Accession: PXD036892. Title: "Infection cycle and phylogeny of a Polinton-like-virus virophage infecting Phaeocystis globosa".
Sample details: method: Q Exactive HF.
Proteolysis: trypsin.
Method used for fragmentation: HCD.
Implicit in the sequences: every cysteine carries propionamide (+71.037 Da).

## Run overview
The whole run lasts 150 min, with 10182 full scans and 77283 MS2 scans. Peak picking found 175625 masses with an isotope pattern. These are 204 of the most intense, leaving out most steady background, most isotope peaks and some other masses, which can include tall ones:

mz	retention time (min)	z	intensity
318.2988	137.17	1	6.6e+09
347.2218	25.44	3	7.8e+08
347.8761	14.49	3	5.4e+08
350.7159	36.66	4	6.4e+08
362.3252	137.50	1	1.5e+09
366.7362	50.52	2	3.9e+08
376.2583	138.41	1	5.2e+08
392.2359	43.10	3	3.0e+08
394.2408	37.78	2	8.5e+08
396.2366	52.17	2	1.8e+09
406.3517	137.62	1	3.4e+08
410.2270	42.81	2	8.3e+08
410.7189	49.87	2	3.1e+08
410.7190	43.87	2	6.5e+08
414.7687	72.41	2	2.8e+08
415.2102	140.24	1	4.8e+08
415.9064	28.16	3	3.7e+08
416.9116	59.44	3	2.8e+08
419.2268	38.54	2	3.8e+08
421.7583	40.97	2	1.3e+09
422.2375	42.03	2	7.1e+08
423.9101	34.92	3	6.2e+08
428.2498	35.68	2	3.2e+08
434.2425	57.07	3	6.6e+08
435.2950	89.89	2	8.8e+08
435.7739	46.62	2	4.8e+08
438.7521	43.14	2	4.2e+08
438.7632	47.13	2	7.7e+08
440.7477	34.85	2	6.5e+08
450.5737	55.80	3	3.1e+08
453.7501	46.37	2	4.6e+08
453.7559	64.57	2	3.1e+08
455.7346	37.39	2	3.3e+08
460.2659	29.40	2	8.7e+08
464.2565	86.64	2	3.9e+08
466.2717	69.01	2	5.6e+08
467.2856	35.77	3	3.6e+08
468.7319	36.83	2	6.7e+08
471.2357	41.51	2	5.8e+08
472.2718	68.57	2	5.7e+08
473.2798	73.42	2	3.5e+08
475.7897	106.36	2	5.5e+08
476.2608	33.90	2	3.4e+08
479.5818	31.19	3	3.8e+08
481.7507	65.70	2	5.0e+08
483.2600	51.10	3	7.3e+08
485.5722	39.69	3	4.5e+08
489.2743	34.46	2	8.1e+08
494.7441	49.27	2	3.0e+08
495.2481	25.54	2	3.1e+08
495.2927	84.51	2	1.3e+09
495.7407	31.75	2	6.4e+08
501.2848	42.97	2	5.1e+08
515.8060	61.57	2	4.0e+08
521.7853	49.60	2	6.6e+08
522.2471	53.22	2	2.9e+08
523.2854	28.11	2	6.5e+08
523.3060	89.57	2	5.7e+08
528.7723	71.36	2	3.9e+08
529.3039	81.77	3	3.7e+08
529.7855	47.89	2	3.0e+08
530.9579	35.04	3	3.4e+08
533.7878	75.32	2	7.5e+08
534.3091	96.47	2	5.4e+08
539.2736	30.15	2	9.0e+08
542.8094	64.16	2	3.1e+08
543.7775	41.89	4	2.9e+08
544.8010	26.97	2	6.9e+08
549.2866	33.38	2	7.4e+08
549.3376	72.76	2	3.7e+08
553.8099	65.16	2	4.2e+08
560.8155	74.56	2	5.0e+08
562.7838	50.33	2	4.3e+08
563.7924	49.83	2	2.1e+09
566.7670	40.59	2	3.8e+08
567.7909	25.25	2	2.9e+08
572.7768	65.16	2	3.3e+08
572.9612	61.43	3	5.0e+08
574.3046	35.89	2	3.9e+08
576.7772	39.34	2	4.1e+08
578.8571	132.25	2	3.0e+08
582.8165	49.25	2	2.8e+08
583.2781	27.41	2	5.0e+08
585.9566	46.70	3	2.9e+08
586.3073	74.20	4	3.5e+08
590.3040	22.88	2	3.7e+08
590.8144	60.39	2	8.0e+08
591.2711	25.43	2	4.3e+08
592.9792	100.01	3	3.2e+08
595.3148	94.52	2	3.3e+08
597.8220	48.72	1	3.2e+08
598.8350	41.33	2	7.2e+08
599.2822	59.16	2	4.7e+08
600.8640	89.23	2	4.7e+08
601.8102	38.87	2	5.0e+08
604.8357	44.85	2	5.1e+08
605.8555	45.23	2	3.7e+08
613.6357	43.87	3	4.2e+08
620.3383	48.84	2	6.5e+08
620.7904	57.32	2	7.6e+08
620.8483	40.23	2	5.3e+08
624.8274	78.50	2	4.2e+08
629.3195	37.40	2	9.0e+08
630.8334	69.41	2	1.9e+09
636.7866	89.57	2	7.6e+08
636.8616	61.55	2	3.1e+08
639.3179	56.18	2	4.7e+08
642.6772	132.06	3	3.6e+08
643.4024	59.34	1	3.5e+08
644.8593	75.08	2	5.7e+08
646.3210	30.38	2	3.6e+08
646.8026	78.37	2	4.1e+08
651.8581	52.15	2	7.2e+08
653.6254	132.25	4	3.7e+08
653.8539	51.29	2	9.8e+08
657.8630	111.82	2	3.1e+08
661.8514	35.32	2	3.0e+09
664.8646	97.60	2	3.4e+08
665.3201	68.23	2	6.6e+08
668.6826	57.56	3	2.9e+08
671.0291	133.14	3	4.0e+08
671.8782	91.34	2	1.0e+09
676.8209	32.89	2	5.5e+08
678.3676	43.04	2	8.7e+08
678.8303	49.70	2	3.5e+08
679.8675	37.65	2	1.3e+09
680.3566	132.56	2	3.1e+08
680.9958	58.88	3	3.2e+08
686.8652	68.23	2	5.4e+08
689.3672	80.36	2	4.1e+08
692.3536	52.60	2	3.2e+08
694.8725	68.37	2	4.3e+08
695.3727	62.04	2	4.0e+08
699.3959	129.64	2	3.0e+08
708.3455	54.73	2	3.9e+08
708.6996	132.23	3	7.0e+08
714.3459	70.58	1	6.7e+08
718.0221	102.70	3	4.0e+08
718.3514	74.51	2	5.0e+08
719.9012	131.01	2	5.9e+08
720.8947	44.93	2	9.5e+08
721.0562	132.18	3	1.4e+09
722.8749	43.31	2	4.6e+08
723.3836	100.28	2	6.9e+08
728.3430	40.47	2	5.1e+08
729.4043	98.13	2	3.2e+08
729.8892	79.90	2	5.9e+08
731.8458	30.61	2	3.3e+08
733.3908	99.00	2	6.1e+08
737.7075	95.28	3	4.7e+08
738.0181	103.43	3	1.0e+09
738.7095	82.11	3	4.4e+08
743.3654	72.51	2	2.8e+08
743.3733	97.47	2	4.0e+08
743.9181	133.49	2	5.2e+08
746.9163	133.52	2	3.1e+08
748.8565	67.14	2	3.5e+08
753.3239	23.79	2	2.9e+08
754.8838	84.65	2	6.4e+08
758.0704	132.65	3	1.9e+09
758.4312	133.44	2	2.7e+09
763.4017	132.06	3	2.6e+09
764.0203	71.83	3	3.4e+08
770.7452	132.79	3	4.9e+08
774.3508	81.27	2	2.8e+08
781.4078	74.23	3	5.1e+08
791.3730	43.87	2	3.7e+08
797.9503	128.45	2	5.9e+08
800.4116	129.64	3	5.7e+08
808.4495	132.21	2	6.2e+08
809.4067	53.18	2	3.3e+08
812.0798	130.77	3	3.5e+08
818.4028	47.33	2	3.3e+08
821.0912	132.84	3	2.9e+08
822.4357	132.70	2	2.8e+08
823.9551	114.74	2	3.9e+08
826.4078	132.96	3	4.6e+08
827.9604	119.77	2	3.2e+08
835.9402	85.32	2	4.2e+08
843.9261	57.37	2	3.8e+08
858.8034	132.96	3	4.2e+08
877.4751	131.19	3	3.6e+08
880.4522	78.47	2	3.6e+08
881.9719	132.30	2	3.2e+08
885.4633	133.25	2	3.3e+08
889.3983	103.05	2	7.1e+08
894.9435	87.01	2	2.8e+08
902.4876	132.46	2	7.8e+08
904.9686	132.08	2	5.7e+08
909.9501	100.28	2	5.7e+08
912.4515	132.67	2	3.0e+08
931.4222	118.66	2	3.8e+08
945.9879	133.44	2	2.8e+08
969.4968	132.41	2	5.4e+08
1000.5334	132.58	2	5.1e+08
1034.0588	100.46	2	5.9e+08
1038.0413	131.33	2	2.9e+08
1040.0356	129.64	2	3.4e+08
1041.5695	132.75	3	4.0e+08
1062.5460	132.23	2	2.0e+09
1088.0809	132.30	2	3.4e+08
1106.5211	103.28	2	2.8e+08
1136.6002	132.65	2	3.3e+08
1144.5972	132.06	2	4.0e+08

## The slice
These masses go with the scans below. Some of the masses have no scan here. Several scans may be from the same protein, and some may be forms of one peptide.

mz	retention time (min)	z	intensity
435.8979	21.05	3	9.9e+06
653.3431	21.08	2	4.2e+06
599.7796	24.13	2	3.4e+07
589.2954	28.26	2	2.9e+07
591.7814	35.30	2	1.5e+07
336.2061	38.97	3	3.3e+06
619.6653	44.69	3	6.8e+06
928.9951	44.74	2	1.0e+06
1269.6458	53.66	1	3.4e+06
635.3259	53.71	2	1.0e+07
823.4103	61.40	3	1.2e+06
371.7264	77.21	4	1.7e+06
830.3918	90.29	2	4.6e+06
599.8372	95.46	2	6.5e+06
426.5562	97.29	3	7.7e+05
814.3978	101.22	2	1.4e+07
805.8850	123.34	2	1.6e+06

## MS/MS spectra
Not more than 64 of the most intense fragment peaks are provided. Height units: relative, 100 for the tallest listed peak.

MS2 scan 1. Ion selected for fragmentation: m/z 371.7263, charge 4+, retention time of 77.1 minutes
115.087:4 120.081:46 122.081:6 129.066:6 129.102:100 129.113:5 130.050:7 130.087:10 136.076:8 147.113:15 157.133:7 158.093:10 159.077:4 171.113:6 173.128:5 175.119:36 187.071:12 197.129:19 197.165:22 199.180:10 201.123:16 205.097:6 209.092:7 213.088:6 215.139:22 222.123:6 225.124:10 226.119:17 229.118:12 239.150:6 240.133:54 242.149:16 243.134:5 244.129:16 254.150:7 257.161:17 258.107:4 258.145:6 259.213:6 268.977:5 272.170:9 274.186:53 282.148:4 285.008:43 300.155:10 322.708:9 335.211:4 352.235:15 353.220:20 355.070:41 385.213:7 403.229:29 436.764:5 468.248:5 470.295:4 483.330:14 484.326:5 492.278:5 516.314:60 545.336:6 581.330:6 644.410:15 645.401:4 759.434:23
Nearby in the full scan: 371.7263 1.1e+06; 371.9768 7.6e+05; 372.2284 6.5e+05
Candidate: KQLLELDKLEVR, probability 0.99
Labelled peaks: {"175.119": "y1", "274.186": "y2", "403.229": "y3", "516.314": "y4", "644.410": "y5", "322.708": "y5^2", "759.434": "y6", "436.764": "y7^2", "257.161": "b2", "483.330": "b4", "158.093": "y1-NH3", "492.278": "y8-H2O^2", "239.150": "b2-H2O", "240.133": "b2-NH3", "120.081": "b2-H2O^2", "352.235": "b3-H2O", "353.220": "b3-NH3", "201.123": "int. LD-CO", "215.139": "int. LE-CO", "225.124": "int. LE-H2O", "229.118": "int. LD", "242.149": "int. QL", "243.134": "int. LE", "244.129": "int. DK", "470.295": "int. LDKL", "129.113": "immonium R"}

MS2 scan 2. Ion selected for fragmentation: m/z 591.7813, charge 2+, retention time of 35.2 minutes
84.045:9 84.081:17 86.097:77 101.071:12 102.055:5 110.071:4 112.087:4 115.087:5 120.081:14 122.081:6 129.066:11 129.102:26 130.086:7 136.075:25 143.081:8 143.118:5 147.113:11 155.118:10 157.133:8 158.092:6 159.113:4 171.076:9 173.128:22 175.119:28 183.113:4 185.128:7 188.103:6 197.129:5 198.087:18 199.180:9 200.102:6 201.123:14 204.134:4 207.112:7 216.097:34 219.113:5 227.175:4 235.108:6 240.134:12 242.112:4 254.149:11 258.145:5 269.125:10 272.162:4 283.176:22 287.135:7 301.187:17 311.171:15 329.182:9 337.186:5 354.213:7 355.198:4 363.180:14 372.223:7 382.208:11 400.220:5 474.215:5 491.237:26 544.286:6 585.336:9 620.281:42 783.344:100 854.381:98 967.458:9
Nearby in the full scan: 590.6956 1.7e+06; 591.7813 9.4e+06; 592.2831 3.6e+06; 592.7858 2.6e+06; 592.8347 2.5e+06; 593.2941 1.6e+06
Candidate: AGSLAYEQGMR, probability 0.99
Labelled peaks: {"175.119": "y1", "363.180": "y3", "491.237": "y4", "620.281": "y5", "783.344": "y6", "854.381": "y7", "967.458": "y8", "129.066": "b2", "216.097": "b3", "329.182": "b4", "400.220": "b5", "158.092": "y1-NH3", "474.215": "y4-NH3", "198.087": "b3-H2O", "311.171": "b4-H2O", "382.208": "b5-H2O", "101.071": "a2", "188.103": "a3", "301.187": "a4", "372.223": "a5", "157.133": "int. LA-CO", "173.128": "int. SL-CO", "183.113": "int. SL-H2O", "185.128": "int. LA", "201.123": "int. SL", "207.112": "int. AY-CO", "235.108": "int. AY", "240.134": "int. GSL-H2O", "254.149": "int. SLA-H2O", "258.145": "int. GSL", "272.162": "int. SLA", "84.045": "immonium E-H2O", "86.097": "immonium L/I", "102.055": "immonium E", "112.087": "immonium R-NH3", "136.075": "immonium Y"}

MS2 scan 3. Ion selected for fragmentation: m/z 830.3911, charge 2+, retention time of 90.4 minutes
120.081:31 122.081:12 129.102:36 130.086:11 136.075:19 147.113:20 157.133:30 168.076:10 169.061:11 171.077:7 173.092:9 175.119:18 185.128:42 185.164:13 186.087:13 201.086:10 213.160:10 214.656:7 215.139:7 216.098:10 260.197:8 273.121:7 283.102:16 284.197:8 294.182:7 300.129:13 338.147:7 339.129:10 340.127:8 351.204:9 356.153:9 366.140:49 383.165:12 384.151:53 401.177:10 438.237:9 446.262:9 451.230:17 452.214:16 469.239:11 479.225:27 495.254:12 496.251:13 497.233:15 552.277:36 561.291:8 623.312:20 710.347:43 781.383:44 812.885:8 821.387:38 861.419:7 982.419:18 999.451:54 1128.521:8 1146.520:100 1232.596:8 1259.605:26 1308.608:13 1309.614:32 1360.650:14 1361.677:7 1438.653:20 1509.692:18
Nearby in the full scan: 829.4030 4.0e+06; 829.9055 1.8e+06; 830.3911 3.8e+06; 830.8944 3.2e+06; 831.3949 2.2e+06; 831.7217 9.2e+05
Candidate: QGNTLFW[+31.9898]ASAGGSGFK, probability 0.90
Labelled peaks: {"147.113": "y1", "294.182": "y2", "351.204": "y3", "438.237": "y4", "495.254": "y5", "552.277": "y6", "623.312": "y7", "710.347": "y8", "781.383": "y9", "999.451": "y10", "1146.520": "y11", "1259.605": "y12", "1360.650": "y13", "186.087": "b2", "300.129": "b3", "401.177": "b4", "129.102": "y1-H2O", "130.086": "y1-NH3", "982.419": "y10-NH3", "168.076": "b2-H2O", "169.061": "b2-NH3", "283.102": "b3-NH3", "383.165": "b4-H2O", "384.151": "b4-NH3", "496.251": "b5-H2O", "497.233": "b5-NH3", "821.387": "precursor-H2O^2", "215.139": "int. TL", "216.098": "int. NT", "273.121": "int. GNT", "479.225": "int. LFW[+31.9898]", "120.081": "immonium F"}

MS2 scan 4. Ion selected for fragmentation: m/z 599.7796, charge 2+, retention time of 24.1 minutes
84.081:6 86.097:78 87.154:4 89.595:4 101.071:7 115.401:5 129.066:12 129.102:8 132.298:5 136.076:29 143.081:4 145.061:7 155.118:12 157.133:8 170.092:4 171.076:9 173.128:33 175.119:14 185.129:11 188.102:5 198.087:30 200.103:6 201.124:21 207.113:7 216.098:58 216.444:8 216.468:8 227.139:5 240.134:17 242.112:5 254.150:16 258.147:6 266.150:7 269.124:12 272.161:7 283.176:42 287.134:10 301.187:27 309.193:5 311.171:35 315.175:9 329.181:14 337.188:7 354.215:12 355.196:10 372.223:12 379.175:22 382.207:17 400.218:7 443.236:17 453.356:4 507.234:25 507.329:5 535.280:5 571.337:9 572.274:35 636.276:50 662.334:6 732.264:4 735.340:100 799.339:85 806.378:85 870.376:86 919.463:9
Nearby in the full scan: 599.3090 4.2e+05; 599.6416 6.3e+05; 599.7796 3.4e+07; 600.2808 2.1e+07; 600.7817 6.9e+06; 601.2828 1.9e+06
Relative to scan 2, the neutral mass is about 16.00 Da heavier. The peaks in common include that scan's b2, b3, b4, b5 and y1. Moved by the same mass: scan 2's y3 to 379.175, y4 to 507.234, y5 to 636.276, y6 to 799.339, y7 to 870.376.
Candidate: AGSLAYEQGM[+15.9949]R, probability 0.99
Labelled peaks: {"175.119": "y1", "379.175": "y3", "507.234": "y4", "636.276": "y5", "799.339": "y6", "870.376": "y7", "129.066": "b2", "216.098": "b3", "329.181": "b4", "400.218": "b5", "315.175": "y3-CH4SO", "443.236": "y4-CH4SO", "572.274": "y5-CH4SO", "735.340": "y6-CH4SO", "806.378": "y7-CH4SO", "919.463": "y8-CH4SO", "198.087": "b3-H2O", "311.171": "b4-H2O", "382.207": "b5-H2O", "101.071": "a2", "188.102": "a3", "301.187": "a4", "372.223": "a5", "145.061": "int. GS", "157.133": "int. LA-CO", "173.128": "int. SL-CO", "185.129": "int. LA", "201.124": "int. SL", "240.134": "int. GSL-H2O", "254.150": "int. SLA-H2O", "258.147": "int. GSL", "272.161": "int. SLA", "86.097": "immonium L/I", "136.076": "immonium Y"}

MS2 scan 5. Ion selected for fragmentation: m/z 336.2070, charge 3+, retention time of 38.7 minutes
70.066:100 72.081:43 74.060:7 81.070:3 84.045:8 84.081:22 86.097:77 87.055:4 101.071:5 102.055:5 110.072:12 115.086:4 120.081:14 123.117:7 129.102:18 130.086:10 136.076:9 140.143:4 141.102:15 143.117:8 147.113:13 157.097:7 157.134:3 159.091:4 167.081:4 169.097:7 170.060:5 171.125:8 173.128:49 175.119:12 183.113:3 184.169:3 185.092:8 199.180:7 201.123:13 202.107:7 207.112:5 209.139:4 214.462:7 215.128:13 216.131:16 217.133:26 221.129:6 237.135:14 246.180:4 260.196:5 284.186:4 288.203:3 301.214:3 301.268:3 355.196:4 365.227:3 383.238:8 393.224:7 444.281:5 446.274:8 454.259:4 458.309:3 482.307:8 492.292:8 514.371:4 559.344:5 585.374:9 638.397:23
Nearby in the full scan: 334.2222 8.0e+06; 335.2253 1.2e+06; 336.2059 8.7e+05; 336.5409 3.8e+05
Candidate: APSLGVVHVK, probability 0.99
Labelled peaks: {"147.113": "y1", "74.060": "y1^2", "246.180": "y2", "383.238": "y3", "482.307": "y4", "638.397": "y6", "169.097": "b2", "129.102": "y1-H2O", "130.086": "y1-NH3", "365.227": "y3-H2O", "141.102": "a2", "157.097": "int. GV", "167.081": "int. PS-H2O", "173.128": "int. SL-CO", "183.113": "int. SL-H2O", "185.092": "int. PS", "201.123": "int. SL", "209.139": "int. VH-CO", "237.135": "int. VH", "355.196": "int. PSLG", "393.224": "int. GVVH", "70.066": "immonium P", "72.081": "immonium V", "84.081": "immonium K-NH3", "86.097": "immonium L/I", "110.072": "immonium H"}

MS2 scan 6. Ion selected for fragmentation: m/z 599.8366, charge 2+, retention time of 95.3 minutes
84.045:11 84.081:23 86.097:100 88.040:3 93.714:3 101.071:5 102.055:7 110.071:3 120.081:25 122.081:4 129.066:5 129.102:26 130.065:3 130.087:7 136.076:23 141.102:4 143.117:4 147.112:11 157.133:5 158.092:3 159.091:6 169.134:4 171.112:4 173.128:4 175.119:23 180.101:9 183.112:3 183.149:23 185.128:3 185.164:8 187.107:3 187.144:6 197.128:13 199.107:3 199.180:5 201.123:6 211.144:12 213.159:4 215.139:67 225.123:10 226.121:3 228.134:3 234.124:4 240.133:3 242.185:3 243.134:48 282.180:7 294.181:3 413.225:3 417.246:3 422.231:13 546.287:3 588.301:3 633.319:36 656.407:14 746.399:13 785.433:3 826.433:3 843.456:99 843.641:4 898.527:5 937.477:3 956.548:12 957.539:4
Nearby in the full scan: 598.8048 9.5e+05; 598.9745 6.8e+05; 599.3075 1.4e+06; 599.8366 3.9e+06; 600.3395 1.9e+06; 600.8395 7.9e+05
Candidate: EILPLSEIER, probability 0.99
Labelled peaks: {"175.119": "y1", "417.246": "y3", "546.287": "y4", "633.319": "y5", "746.399": "y6", "843.456": "y7", "422.231": "y7^2", "956.548": "y8", "243.134": "b2", "158.092": "y1-NH3", "826.433": "y7-NH3", "413.225": "y7-H2O^2", "225.123": "b2-H2O", "102.055": "a1", "215.139": "a2", "173.128": "int. LS-CO", "183.112": "int. LS-H2O", "183.149": "int. LP-CO", "201.123": "int. LS", "211.144": "int. LP", "84.045": "immonium E-H2O", "86.097": "immonium L/I"}

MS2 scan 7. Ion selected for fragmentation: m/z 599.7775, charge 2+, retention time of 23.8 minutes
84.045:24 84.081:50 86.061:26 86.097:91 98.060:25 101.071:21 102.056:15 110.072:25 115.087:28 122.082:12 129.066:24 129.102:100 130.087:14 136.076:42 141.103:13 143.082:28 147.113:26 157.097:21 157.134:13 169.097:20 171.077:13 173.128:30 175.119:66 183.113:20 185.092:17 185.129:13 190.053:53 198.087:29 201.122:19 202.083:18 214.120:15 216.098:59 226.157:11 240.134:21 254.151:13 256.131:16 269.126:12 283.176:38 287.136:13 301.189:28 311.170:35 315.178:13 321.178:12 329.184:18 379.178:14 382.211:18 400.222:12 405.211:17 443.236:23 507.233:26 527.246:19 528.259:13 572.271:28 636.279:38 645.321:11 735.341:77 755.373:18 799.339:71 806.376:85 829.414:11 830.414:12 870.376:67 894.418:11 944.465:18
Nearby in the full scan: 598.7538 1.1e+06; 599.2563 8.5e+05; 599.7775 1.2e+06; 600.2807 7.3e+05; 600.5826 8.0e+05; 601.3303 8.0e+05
Same precursor as scan 4 and at about the same time. The peaks in common include scan 4's b4, b5, y1, y3, y4, y5, y6 and y7.
Candidate: AGSLAYEQGM[+15.9949]R, probability 0.99
Labelled peaks: {"175.119": "y1", "379.178": "y3", "507.233": "y4", "636.279": "y5", "799.339": "y6", "870.376": "y7", "129.066": "b2", "216.098": "b3", "329.184": "b4", "400.222": "b5", "315.178": "y3-CH4SO", "443.236": "y4-CH4SO", "735.341": "y6-CH4SO", "806.376": "y7-CH4SO", "198.087": "b3-H2O", "311.170": "b4-H2O", "382.211": "b5-H2O", "101.071": "a2", "301.189": "a4", "84.045": "immonium E-H2O", "86.097": "immonium L/I", "102.056": "immonium E", "136.076": "immonium Y"}

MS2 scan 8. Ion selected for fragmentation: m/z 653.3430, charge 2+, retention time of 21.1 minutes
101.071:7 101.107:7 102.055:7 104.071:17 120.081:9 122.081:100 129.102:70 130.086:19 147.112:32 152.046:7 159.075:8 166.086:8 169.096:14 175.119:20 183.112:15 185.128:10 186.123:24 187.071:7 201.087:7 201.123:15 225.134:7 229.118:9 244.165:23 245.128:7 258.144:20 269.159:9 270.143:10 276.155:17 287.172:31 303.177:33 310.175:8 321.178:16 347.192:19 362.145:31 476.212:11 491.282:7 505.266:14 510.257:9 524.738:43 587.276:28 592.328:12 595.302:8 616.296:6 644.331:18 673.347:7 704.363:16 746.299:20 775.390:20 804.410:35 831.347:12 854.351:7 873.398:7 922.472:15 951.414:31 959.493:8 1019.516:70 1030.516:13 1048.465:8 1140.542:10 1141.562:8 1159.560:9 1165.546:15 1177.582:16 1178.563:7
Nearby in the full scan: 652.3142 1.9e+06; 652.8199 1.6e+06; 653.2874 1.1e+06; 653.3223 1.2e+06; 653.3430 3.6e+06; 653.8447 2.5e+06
Candidate: KGTPFAAQSAAEK, probability 0.99
Labelled peaks: {"147.112": "y1", "276.155": "y2", "347.192": "y3", "505.266": "y5", "704.363": "y7", "775.390": "y8", "922.472": "y9", "1019.516": "y10", "510.257": "y10^2", "1177.582": "y12", "186.123": "b2", "287.172": "b3", "959.493": "b10", "1030.516": "b11", "1159.560": "b12", "129.102": "y1-H2O", "130.086": "y1-NH3", "258.144": "y2-H2O", "616.296": "y6-NH3", "169.096": "b2-NH3", "269.159": "b3-H2O", "270.143": "b3-NH3", "1141.562": "b12-H2O", "101.107": "a1", "644.331": "precursor-H2O^2", "101.071": "immonium Q", "102.055": "immonium E", "120.081": "immonium F"}

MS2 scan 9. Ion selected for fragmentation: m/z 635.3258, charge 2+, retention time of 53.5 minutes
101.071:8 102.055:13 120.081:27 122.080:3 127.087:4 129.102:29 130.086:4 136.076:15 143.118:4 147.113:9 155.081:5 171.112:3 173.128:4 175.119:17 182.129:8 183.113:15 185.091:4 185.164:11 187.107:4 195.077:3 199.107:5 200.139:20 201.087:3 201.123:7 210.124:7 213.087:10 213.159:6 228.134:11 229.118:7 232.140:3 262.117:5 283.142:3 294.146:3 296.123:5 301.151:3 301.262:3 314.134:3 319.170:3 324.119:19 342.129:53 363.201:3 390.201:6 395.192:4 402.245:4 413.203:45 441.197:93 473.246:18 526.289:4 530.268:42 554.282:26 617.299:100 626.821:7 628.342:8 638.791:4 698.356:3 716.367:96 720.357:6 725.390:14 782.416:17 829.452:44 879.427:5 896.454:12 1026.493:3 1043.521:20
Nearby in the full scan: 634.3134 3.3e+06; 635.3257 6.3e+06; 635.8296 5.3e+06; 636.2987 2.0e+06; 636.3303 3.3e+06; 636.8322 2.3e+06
Candidate: [-17.0265]-QTEVIVSGPGSGR, probability 0.99
Labelled peaks: {"175.119": "y1", "232.140": "y2", "319.170": "y3", "473.246": "y5", "530.268": "y6", "617.299": "y7", "716.367": "y8", "829.452": "y9", "213.087": "b2", "342.129": "b3", "441.197": "b4", "554.282": "b5", "698.356": "y8-H2O", "195.077": "b2-H2O", "324.119": "b3-H2O", "185.091": "a2", "314.134": "a3", "413.203": "a4", "526.289": "a5", "127.087": "int. GP-CO", "155.081": "int. GP", "185.164": "int. VI-CO", "187.107": "int. VS", "201.123": "int. EV-CO", "213.159": "int. VI", "229.118": "int. EV", "101.071": "immonium Q", "102.055": "immonium E"}

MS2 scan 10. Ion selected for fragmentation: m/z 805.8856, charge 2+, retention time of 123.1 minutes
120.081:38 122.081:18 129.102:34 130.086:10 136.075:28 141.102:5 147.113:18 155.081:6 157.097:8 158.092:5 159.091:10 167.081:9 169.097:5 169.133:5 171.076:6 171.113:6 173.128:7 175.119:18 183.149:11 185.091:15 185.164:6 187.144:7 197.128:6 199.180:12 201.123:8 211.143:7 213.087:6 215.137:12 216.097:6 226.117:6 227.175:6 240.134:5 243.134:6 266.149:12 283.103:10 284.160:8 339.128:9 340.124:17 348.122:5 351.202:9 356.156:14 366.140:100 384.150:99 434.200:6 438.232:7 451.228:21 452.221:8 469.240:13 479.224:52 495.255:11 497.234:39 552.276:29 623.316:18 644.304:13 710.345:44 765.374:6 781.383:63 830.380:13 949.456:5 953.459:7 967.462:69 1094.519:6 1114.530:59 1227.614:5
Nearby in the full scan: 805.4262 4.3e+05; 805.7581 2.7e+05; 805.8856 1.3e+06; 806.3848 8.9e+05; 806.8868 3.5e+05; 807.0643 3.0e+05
Compared with scan 3, this peptide measures about 49.01 Da lighter. Recurring here: that scan's y1, y3, y4, y5, y6, y7, y8 and y9.
Candidate: [-17.0265]-QGNTLFWASAGGSGFK, probability 0.99
Labelled peaks: {"147.113": "y1", "351.202": "y3", "438.232": "y4", "495.255": "y5", "552.276": "y6", "623.316": "y7", "710.345": "y8", "781.383": "y9", "967.462": "y10", "1114.530": "y11", "1227.614": "y12", "283.103": "b3", "384.150": "b4", "497.234": "b5", "644.304": "b6", "830.380": "b7", "129.102": "y1-H2O", "130.086": "y1-NH3", "949.456": "y10-H2O", "366.140": "b4-H2O", "479.224": "b5-H2O", "356.156": "a4", "469.240": "a5", "187.144": "int. TL-CO", "197.128": "int. TL-H2O", "215.137": "int. TL", "216.097": "int. NT", "120.081": "immonium F", "159.091": "immonium W"}

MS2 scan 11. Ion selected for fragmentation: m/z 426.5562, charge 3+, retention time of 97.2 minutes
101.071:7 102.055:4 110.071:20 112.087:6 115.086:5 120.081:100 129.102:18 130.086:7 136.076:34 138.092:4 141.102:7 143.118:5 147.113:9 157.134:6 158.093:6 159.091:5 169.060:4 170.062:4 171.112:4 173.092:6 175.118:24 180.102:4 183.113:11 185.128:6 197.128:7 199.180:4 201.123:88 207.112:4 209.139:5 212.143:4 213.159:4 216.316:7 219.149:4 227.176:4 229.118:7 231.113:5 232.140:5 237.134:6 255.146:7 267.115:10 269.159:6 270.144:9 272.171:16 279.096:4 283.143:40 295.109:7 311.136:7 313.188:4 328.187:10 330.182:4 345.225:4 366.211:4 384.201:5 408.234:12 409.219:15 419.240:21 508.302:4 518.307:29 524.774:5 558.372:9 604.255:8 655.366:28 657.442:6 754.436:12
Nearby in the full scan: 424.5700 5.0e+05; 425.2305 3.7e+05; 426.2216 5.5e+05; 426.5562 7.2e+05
Candidate: DLM[+15.9949]FVHVFPR picked at isotope +1, probability 0.99
Labelled peaks: {"175.118": "y1", "272.171": "y2", "419.240": "y3", "518.307": "y4", "655.366": "y5", "328.187": "y5^2", "754.436": "y6", "524.774": "y8^2", "229.118": "b2", "158.093": "y1-NH3", "255.146": "y2-NH3", "201.123": "a2", "209.139": "int. VH-CO", "237.134": "int. VH", "267.115": "int. M[+15.9949]F-CO", "295.109": "int. M[+15.9949]F", "384.201": "int. FVH", "110.071": "immonium H", "112.087": "immonium R-NH3", "120.081": "immonium F"}

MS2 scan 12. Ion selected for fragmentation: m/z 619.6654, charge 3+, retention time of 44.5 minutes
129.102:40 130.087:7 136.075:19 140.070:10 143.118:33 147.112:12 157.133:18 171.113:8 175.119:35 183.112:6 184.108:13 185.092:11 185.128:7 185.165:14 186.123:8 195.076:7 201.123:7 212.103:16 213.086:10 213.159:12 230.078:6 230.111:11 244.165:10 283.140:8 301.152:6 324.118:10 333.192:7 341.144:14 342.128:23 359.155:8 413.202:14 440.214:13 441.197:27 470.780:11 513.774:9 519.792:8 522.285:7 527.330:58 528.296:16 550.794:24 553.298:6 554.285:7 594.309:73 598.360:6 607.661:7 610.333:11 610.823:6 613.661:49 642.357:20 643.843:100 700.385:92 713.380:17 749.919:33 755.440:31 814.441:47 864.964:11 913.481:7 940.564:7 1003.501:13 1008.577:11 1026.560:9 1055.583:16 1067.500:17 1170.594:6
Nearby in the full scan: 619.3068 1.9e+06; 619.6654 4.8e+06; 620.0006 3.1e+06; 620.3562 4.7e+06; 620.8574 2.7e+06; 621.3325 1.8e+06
Candidate: QTEVIVSGPGSGRETAIR, probability 0.99
Labelled peaks: {"175.119": "y1", "522.285": "y10^2", "550.794": "y11^2", "594.309": "y12^2", "643.843": "y13^2", "700.385": "y14^2", "749.919": "y15^2", "864.964": "y17^2", "230.111": "b2", "359.155": "b3", "513.774": "y10-NH3^2", "1170.594": "y12-NH3", "212.103": "b2-H2O", "213.086": "b2-NH3", "341.144": "b3-H2O", "342.128": "b3-NH3", "440.214": "b4-H2O", "441.197": "b4-NH3", "553.298": "b5-H2O", "554.285": "b5-NH3", "613.661": "precursor-H2O^3", "185.165": "int. VI-CO", "213.159": "int. VI"}
Likely co-fragmented peptide: ALDGKLDPVVGR [z=2] - b2 185.128, y5 527.330, y6 642.357, b7 713.380, y7 755.440, b10 1008.577, y10 1055.583

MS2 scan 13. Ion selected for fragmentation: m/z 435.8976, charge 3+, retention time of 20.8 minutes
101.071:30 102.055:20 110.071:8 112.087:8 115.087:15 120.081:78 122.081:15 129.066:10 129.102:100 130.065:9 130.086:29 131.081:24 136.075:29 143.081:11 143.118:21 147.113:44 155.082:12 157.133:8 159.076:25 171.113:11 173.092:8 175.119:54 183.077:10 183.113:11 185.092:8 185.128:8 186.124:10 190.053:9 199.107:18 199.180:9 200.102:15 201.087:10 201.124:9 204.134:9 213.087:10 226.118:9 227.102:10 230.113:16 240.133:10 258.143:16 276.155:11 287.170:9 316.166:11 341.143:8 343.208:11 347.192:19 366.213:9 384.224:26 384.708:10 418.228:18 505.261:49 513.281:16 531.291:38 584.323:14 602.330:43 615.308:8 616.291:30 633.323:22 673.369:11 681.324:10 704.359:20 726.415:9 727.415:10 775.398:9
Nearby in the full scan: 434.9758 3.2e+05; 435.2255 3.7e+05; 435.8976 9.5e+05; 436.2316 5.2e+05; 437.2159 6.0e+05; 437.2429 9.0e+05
The same neutral mass as scan 8, at another charge and at about the same time. Shared peaks include scan 8's b2, b3, y1, y2, y3, y5, y7 and y8.
Candidate: KGTPFAAQSAAEK, probability 0.99
Labelled peaks: {"147.113": "y1", "276.155": "y2", "347.192": "y3", "418.228": "y4", "505.261": "y5", "633.323": "y6", "704.359": "y7", "775.398": "y8", "186.124": "b2", "287.170": "b3", "384.224": "b4", "531.291": "b5", "602.330": "b6", "673.369": "b7", "129.102": "y1-H2O", "130.086": "y1-NH3", "258.143": "y2-H2O", "615.308": "y6-H2O", "616.291": "y6-NH3", "366.213": "b4-H2O", "513.281": "b5-H2O", "584.323": "b6-H2O", "115.087": "int. AA-CO", "131.081": "int. GT-CO", "143.081": "int. AA", "159.076": "int. GT", "171.113": "int. TP-CO", "173.092": "int. AE-CO", "183.077": "int. AE-H2O", "199.107": "int. TP", "200.102": "int. AQ", "201.087": "int. AE", "230.113": "int. SAA", "316.166": "int. PFA", "101.071": "immonium Q", "102.055": "immonium E", "120.081": "immonium F"}

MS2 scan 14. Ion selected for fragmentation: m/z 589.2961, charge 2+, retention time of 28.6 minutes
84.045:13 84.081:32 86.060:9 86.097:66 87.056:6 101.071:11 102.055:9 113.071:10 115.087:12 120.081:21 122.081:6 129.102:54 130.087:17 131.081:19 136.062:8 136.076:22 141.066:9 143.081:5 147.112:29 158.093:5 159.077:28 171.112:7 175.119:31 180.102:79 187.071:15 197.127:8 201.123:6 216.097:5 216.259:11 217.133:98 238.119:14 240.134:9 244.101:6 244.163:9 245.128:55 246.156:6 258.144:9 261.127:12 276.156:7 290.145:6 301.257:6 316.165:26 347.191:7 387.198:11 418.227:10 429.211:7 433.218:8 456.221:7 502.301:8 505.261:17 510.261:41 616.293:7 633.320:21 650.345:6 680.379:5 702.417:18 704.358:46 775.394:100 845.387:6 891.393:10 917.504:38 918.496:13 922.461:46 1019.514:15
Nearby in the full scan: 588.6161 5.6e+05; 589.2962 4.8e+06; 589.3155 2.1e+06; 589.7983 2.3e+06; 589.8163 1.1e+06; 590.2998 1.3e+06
Against scan 13, this peptide measures about 128.09 Da lighter. Shared peaks include scan 13's y1, y2, y3, y4, y5, y6, y7 and y8. Shifted by that mass: scan 13's b3 to 159.077 (b2 here).
Candidate: GTPFAAQSAAEK, probability 0.99
Labelled peaks: {"147.112": "y1", "276.156": "y2", "347.191": "y3", "418.227": "y4", "505.261": "y5", "633.320": "y6", "704.358": "y7", "775.394": "y8", "922.461": "y9", "1019.514": "y10", "510.261": "y10^2", "159.077": "b2", "129.102": "y1-H2O", "130.087": "y1-NH3", "258.144": "y2-H2O", "616.293": "y6-NH3", "141.066": "b2-H2O", "238.119": "b3-H2O", "456.221": "b5-H2O", "131.081": "a2", "316.165": "int. PFA", "84.045": "immonium E-H2O", "84.081": "immonium K-NH3", "101.071": "immonium Q", "102.055": "immonium E", "120.081": "immonium F"}

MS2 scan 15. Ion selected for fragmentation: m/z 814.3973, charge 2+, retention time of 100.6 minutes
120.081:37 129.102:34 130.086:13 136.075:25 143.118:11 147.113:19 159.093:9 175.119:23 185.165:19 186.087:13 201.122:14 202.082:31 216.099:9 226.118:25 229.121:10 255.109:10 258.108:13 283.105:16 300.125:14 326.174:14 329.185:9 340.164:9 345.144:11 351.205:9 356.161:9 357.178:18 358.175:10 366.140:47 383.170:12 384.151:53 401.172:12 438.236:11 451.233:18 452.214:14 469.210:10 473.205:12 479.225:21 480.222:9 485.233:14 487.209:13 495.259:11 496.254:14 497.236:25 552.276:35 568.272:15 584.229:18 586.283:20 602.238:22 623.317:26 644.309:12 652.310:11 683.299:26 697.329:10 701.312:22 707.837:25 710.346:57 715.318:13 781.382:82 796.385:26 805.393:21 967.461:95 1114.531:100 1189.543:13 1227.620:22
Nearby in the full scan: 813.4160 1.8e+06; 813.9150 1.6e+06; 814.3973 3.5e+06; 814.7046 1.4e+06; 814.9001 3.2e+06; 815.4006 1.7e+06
Compared with scan 10, the neutral mass is about 17.02 Da heavier. The peaks in common include scan 10's y5, y6, y7, y8, y9, y10, y11 and y12. Moved by the same mass: scan 10's b3 to 300.125, b4 to 401.172.
Candidate: QGNTLFWASAGGSGFK, probability 0.99
Labelled peaks: {"147.113": "y1", "351.205": "y3", "438.236": "y4", "495.259": "y5", "552.276": "y6", "623.317": "y7", "710.346": "y8", "781.382": "y9", "967.461": "y10", "1114.531": "y11", "1227.620": "y12", "186.087": "b2", "300.125": "b3", "401.172": "b4", "129.102": "y1-H2O", "130.086": "y1-NH3", "283.105": "b3-NH3", "383.170": "b4-H2O", "384.151": "b4-NH3", "496.254": "b5-H2O", "497.236": "b5-NH3", "644.309": "b6-NH3", "805.393": "precursor-H2O^2", "202.082": "int. GGS", "216.099": "int. NT", "329.185": "int. NTL", "120.081": "immonium F", "159.093": "immonium W"}

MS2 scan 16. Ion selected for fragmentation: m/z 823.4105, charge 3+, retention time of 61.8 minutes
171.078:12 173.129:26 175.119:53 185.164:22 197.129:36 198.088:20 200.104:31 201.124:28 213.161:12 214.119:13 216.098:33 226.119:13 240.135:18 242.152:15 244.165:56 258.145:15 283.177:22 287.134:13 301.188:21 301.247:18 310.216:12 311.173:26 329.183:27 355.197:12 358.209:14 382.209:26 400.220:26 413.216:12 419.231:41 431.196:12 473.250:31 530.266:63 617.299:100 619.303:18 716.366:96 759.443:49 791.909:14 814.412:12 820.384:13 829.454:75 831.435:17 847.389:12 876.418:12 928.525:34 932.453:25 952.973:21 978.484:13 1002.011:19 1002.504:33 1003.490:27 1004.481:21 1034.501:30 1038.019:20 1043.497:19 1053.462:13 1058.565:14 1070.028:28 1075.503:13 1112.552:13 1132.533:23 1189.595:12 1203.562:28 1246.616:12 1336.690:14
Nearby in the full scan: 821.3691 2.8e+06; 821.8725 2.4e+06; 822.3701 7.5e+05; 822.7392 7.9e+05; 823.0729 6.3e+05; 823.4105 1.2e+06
Candidate: AGSLAYEQGM[+15.9949]RQ[+0.9840]TEVIVSGPGSGR picked at isotope +1, probability 0.60; else AGSLAYEQ[+0.9840]GM[+15.9949]RQTEVIVSGPGSGR picked at isotope +1, probability 0.20; else AGSLAYEQGM[+15.9949]RQTEVIVSGPGSGR picked at isotope +2, probability 0.05
The 1 Da shift has two readings: isotope or deamidation.
Labelled peaks (first sequence): {"175.119": "y1", "473.250": "y5", "530.266": "y6", "617.299": "y7", "716.366": "y8", "829.454": "y9", "928.525": "y10", "952.973": "y18^2", "1034.501": "y19^2", "1070.028": "y20^2", "216.098": "b3", "329.183": "b4", "400.220": "b5", "820.384": "b8", "876.418": "b16^2", "1038.019": "y20-CH4SO^2", "1189.595": "y23-H2O^2", "198.088": "b3-H2O", "311.173": "b4-H2O", "382.209": "b5-H2O", "301.188": "a4", "173.129": "int. SL-CO", "185.164": "int. VI-CO", "201.124": "int. SL", "213.161": "int. VI", "240.135": "int. GSL-H2O", "258.145": "int. GSL"}

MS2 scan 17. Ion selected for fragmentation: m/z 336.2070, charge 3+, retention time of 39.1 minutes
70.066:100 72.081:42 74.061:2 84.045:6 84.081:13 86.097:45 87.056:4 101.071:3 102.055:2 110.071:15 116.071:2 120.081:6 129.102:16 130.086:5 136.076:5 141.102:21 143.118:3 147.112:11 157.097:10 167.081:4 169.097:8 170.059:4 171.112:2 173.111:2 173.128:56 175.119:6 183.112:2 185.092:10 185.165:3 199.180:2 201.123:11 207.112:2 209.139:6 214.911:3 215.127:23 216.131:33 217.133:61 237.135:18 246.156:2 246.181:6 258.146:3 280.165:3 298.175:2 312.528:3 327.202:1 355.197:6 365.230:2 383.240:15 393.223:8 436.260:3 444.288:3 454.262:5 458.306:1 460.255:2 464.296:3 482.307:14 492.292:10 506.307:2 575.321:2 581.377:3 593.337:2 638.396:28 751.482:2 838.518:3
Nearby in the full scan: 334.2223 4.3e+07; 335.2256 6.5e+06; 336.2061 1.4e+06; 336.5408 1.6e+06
Same precursor as scan 5 and at about the same time. Shared peaks include that scan's b2, y1, y1^2, y2, y3, y4 and y6.
Candidate: APSLGVVHVK, probability 0.99
Labelled peaks: {"147.112": "y1", "74.061": "y1^2", "246.181": "y2", "383.240": "y3", "482.307": "y4", "581.377": "y5", "638.396": "y6", "751.482": "y7", "838.518": "y8", "312.528": "y9^3", "169.097": "b2", "129.102": "y1-H2O", "130.086": "y1-NH3", "365.230": "y3-H2O", "464.296": "y4-H2O", "141.102": "a2", "143.118": "int. LG-CO", "157.097": "int. GV", "167.081": "int. PS-H2O", "171.112": "int. LG", "173.128": "int. SL-CO", "183.112": "int. SL-H2O", "185.092": "int. PS", "201.123": "int. SL", "209.139": "int. VH-CO", "237.135": "int. VH", "258.146": "int. SLG", "280.165": "int. PSL-H2O", "298.175": "int. PSL", "355.197": "int. PSLG", "393.223": "int. GVVH", "70.066": "immonium P", "72.081": "immonium V", "84.081": "immonium K-NH3", "86.097": "immonium L/I", "110.071": "immonium H"}

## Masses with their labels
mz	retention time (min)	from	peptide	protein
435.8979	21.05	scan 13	KGTPFAAQSAAEK	rps11
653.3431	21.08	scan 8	KGTPFAAQSAAEK	rps11
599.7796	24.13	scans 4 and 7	AGSLAYEQGM[+15.9949]R	rps11
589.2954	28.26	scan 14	GTPFAAQSAAEK	rps11
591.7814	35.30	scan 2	AGSLAYEQGMR	rps11
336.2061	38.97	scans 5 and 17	APSLGVVHVK	rps11
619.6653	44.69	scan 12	QTEVIVSGPGSGRETAIR	rps11
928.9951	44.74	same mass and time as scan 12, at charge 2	QTEVIVSGPGSGRETAIR	rps11
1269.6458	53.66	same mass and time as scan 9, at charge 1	[-17.0265]-QTEVIVSGPGSGR	rps11
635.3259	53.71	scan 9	[-17.0265]-QTEVIVSGPGSGR	rps11
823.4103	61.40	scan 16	AGSLAYEQGM[+15.9949]RQ[+0.9840]TEVIVSGPGSGR picked at isotope +1 (uncertain)	rps11
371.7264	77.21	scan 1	KQLLELDKLEVR	Uncharacterized protein (A0A7S0HNG7)
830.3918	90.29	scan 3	QGNTLFW[+31.9898]ASAGGSGFK	rps11
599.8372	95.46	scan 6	EILPLSEIER	Uncharacterized protein (A0A7S0HNG7)
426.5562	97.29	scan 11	DLM[+15.9949]FVHVFPR picked at isotope +1	Uncharacterized protein (A0A7S0HNG7)
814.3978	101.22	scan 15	QGNTLFWASAGGSGFK	rps11
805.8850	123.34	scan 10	[-17.0265]-QGNTLFWASAGGSGFK	rps11

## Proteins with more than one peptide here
- Scans 1, 6 and 11: 3 peptides of Uncharacterized protein (PANT1444_LOCUS14166, A0A7S0HNG7, Phaeocystis antarctica). These scans cover residues 112-121, 306-317 and 321-330 of its 351 residues.
- Scans 2, 3, 4, 5, 7, 8, 9, 10, 12, 13, 14, 15, 16 and 17: 8 peptides of Small ribosomal subunit protein uS11c (rps11, G9FI80, Phaeocystis antarctica). These scans cover residues 16-25, 39-54 and 58-99 of its 130 residues.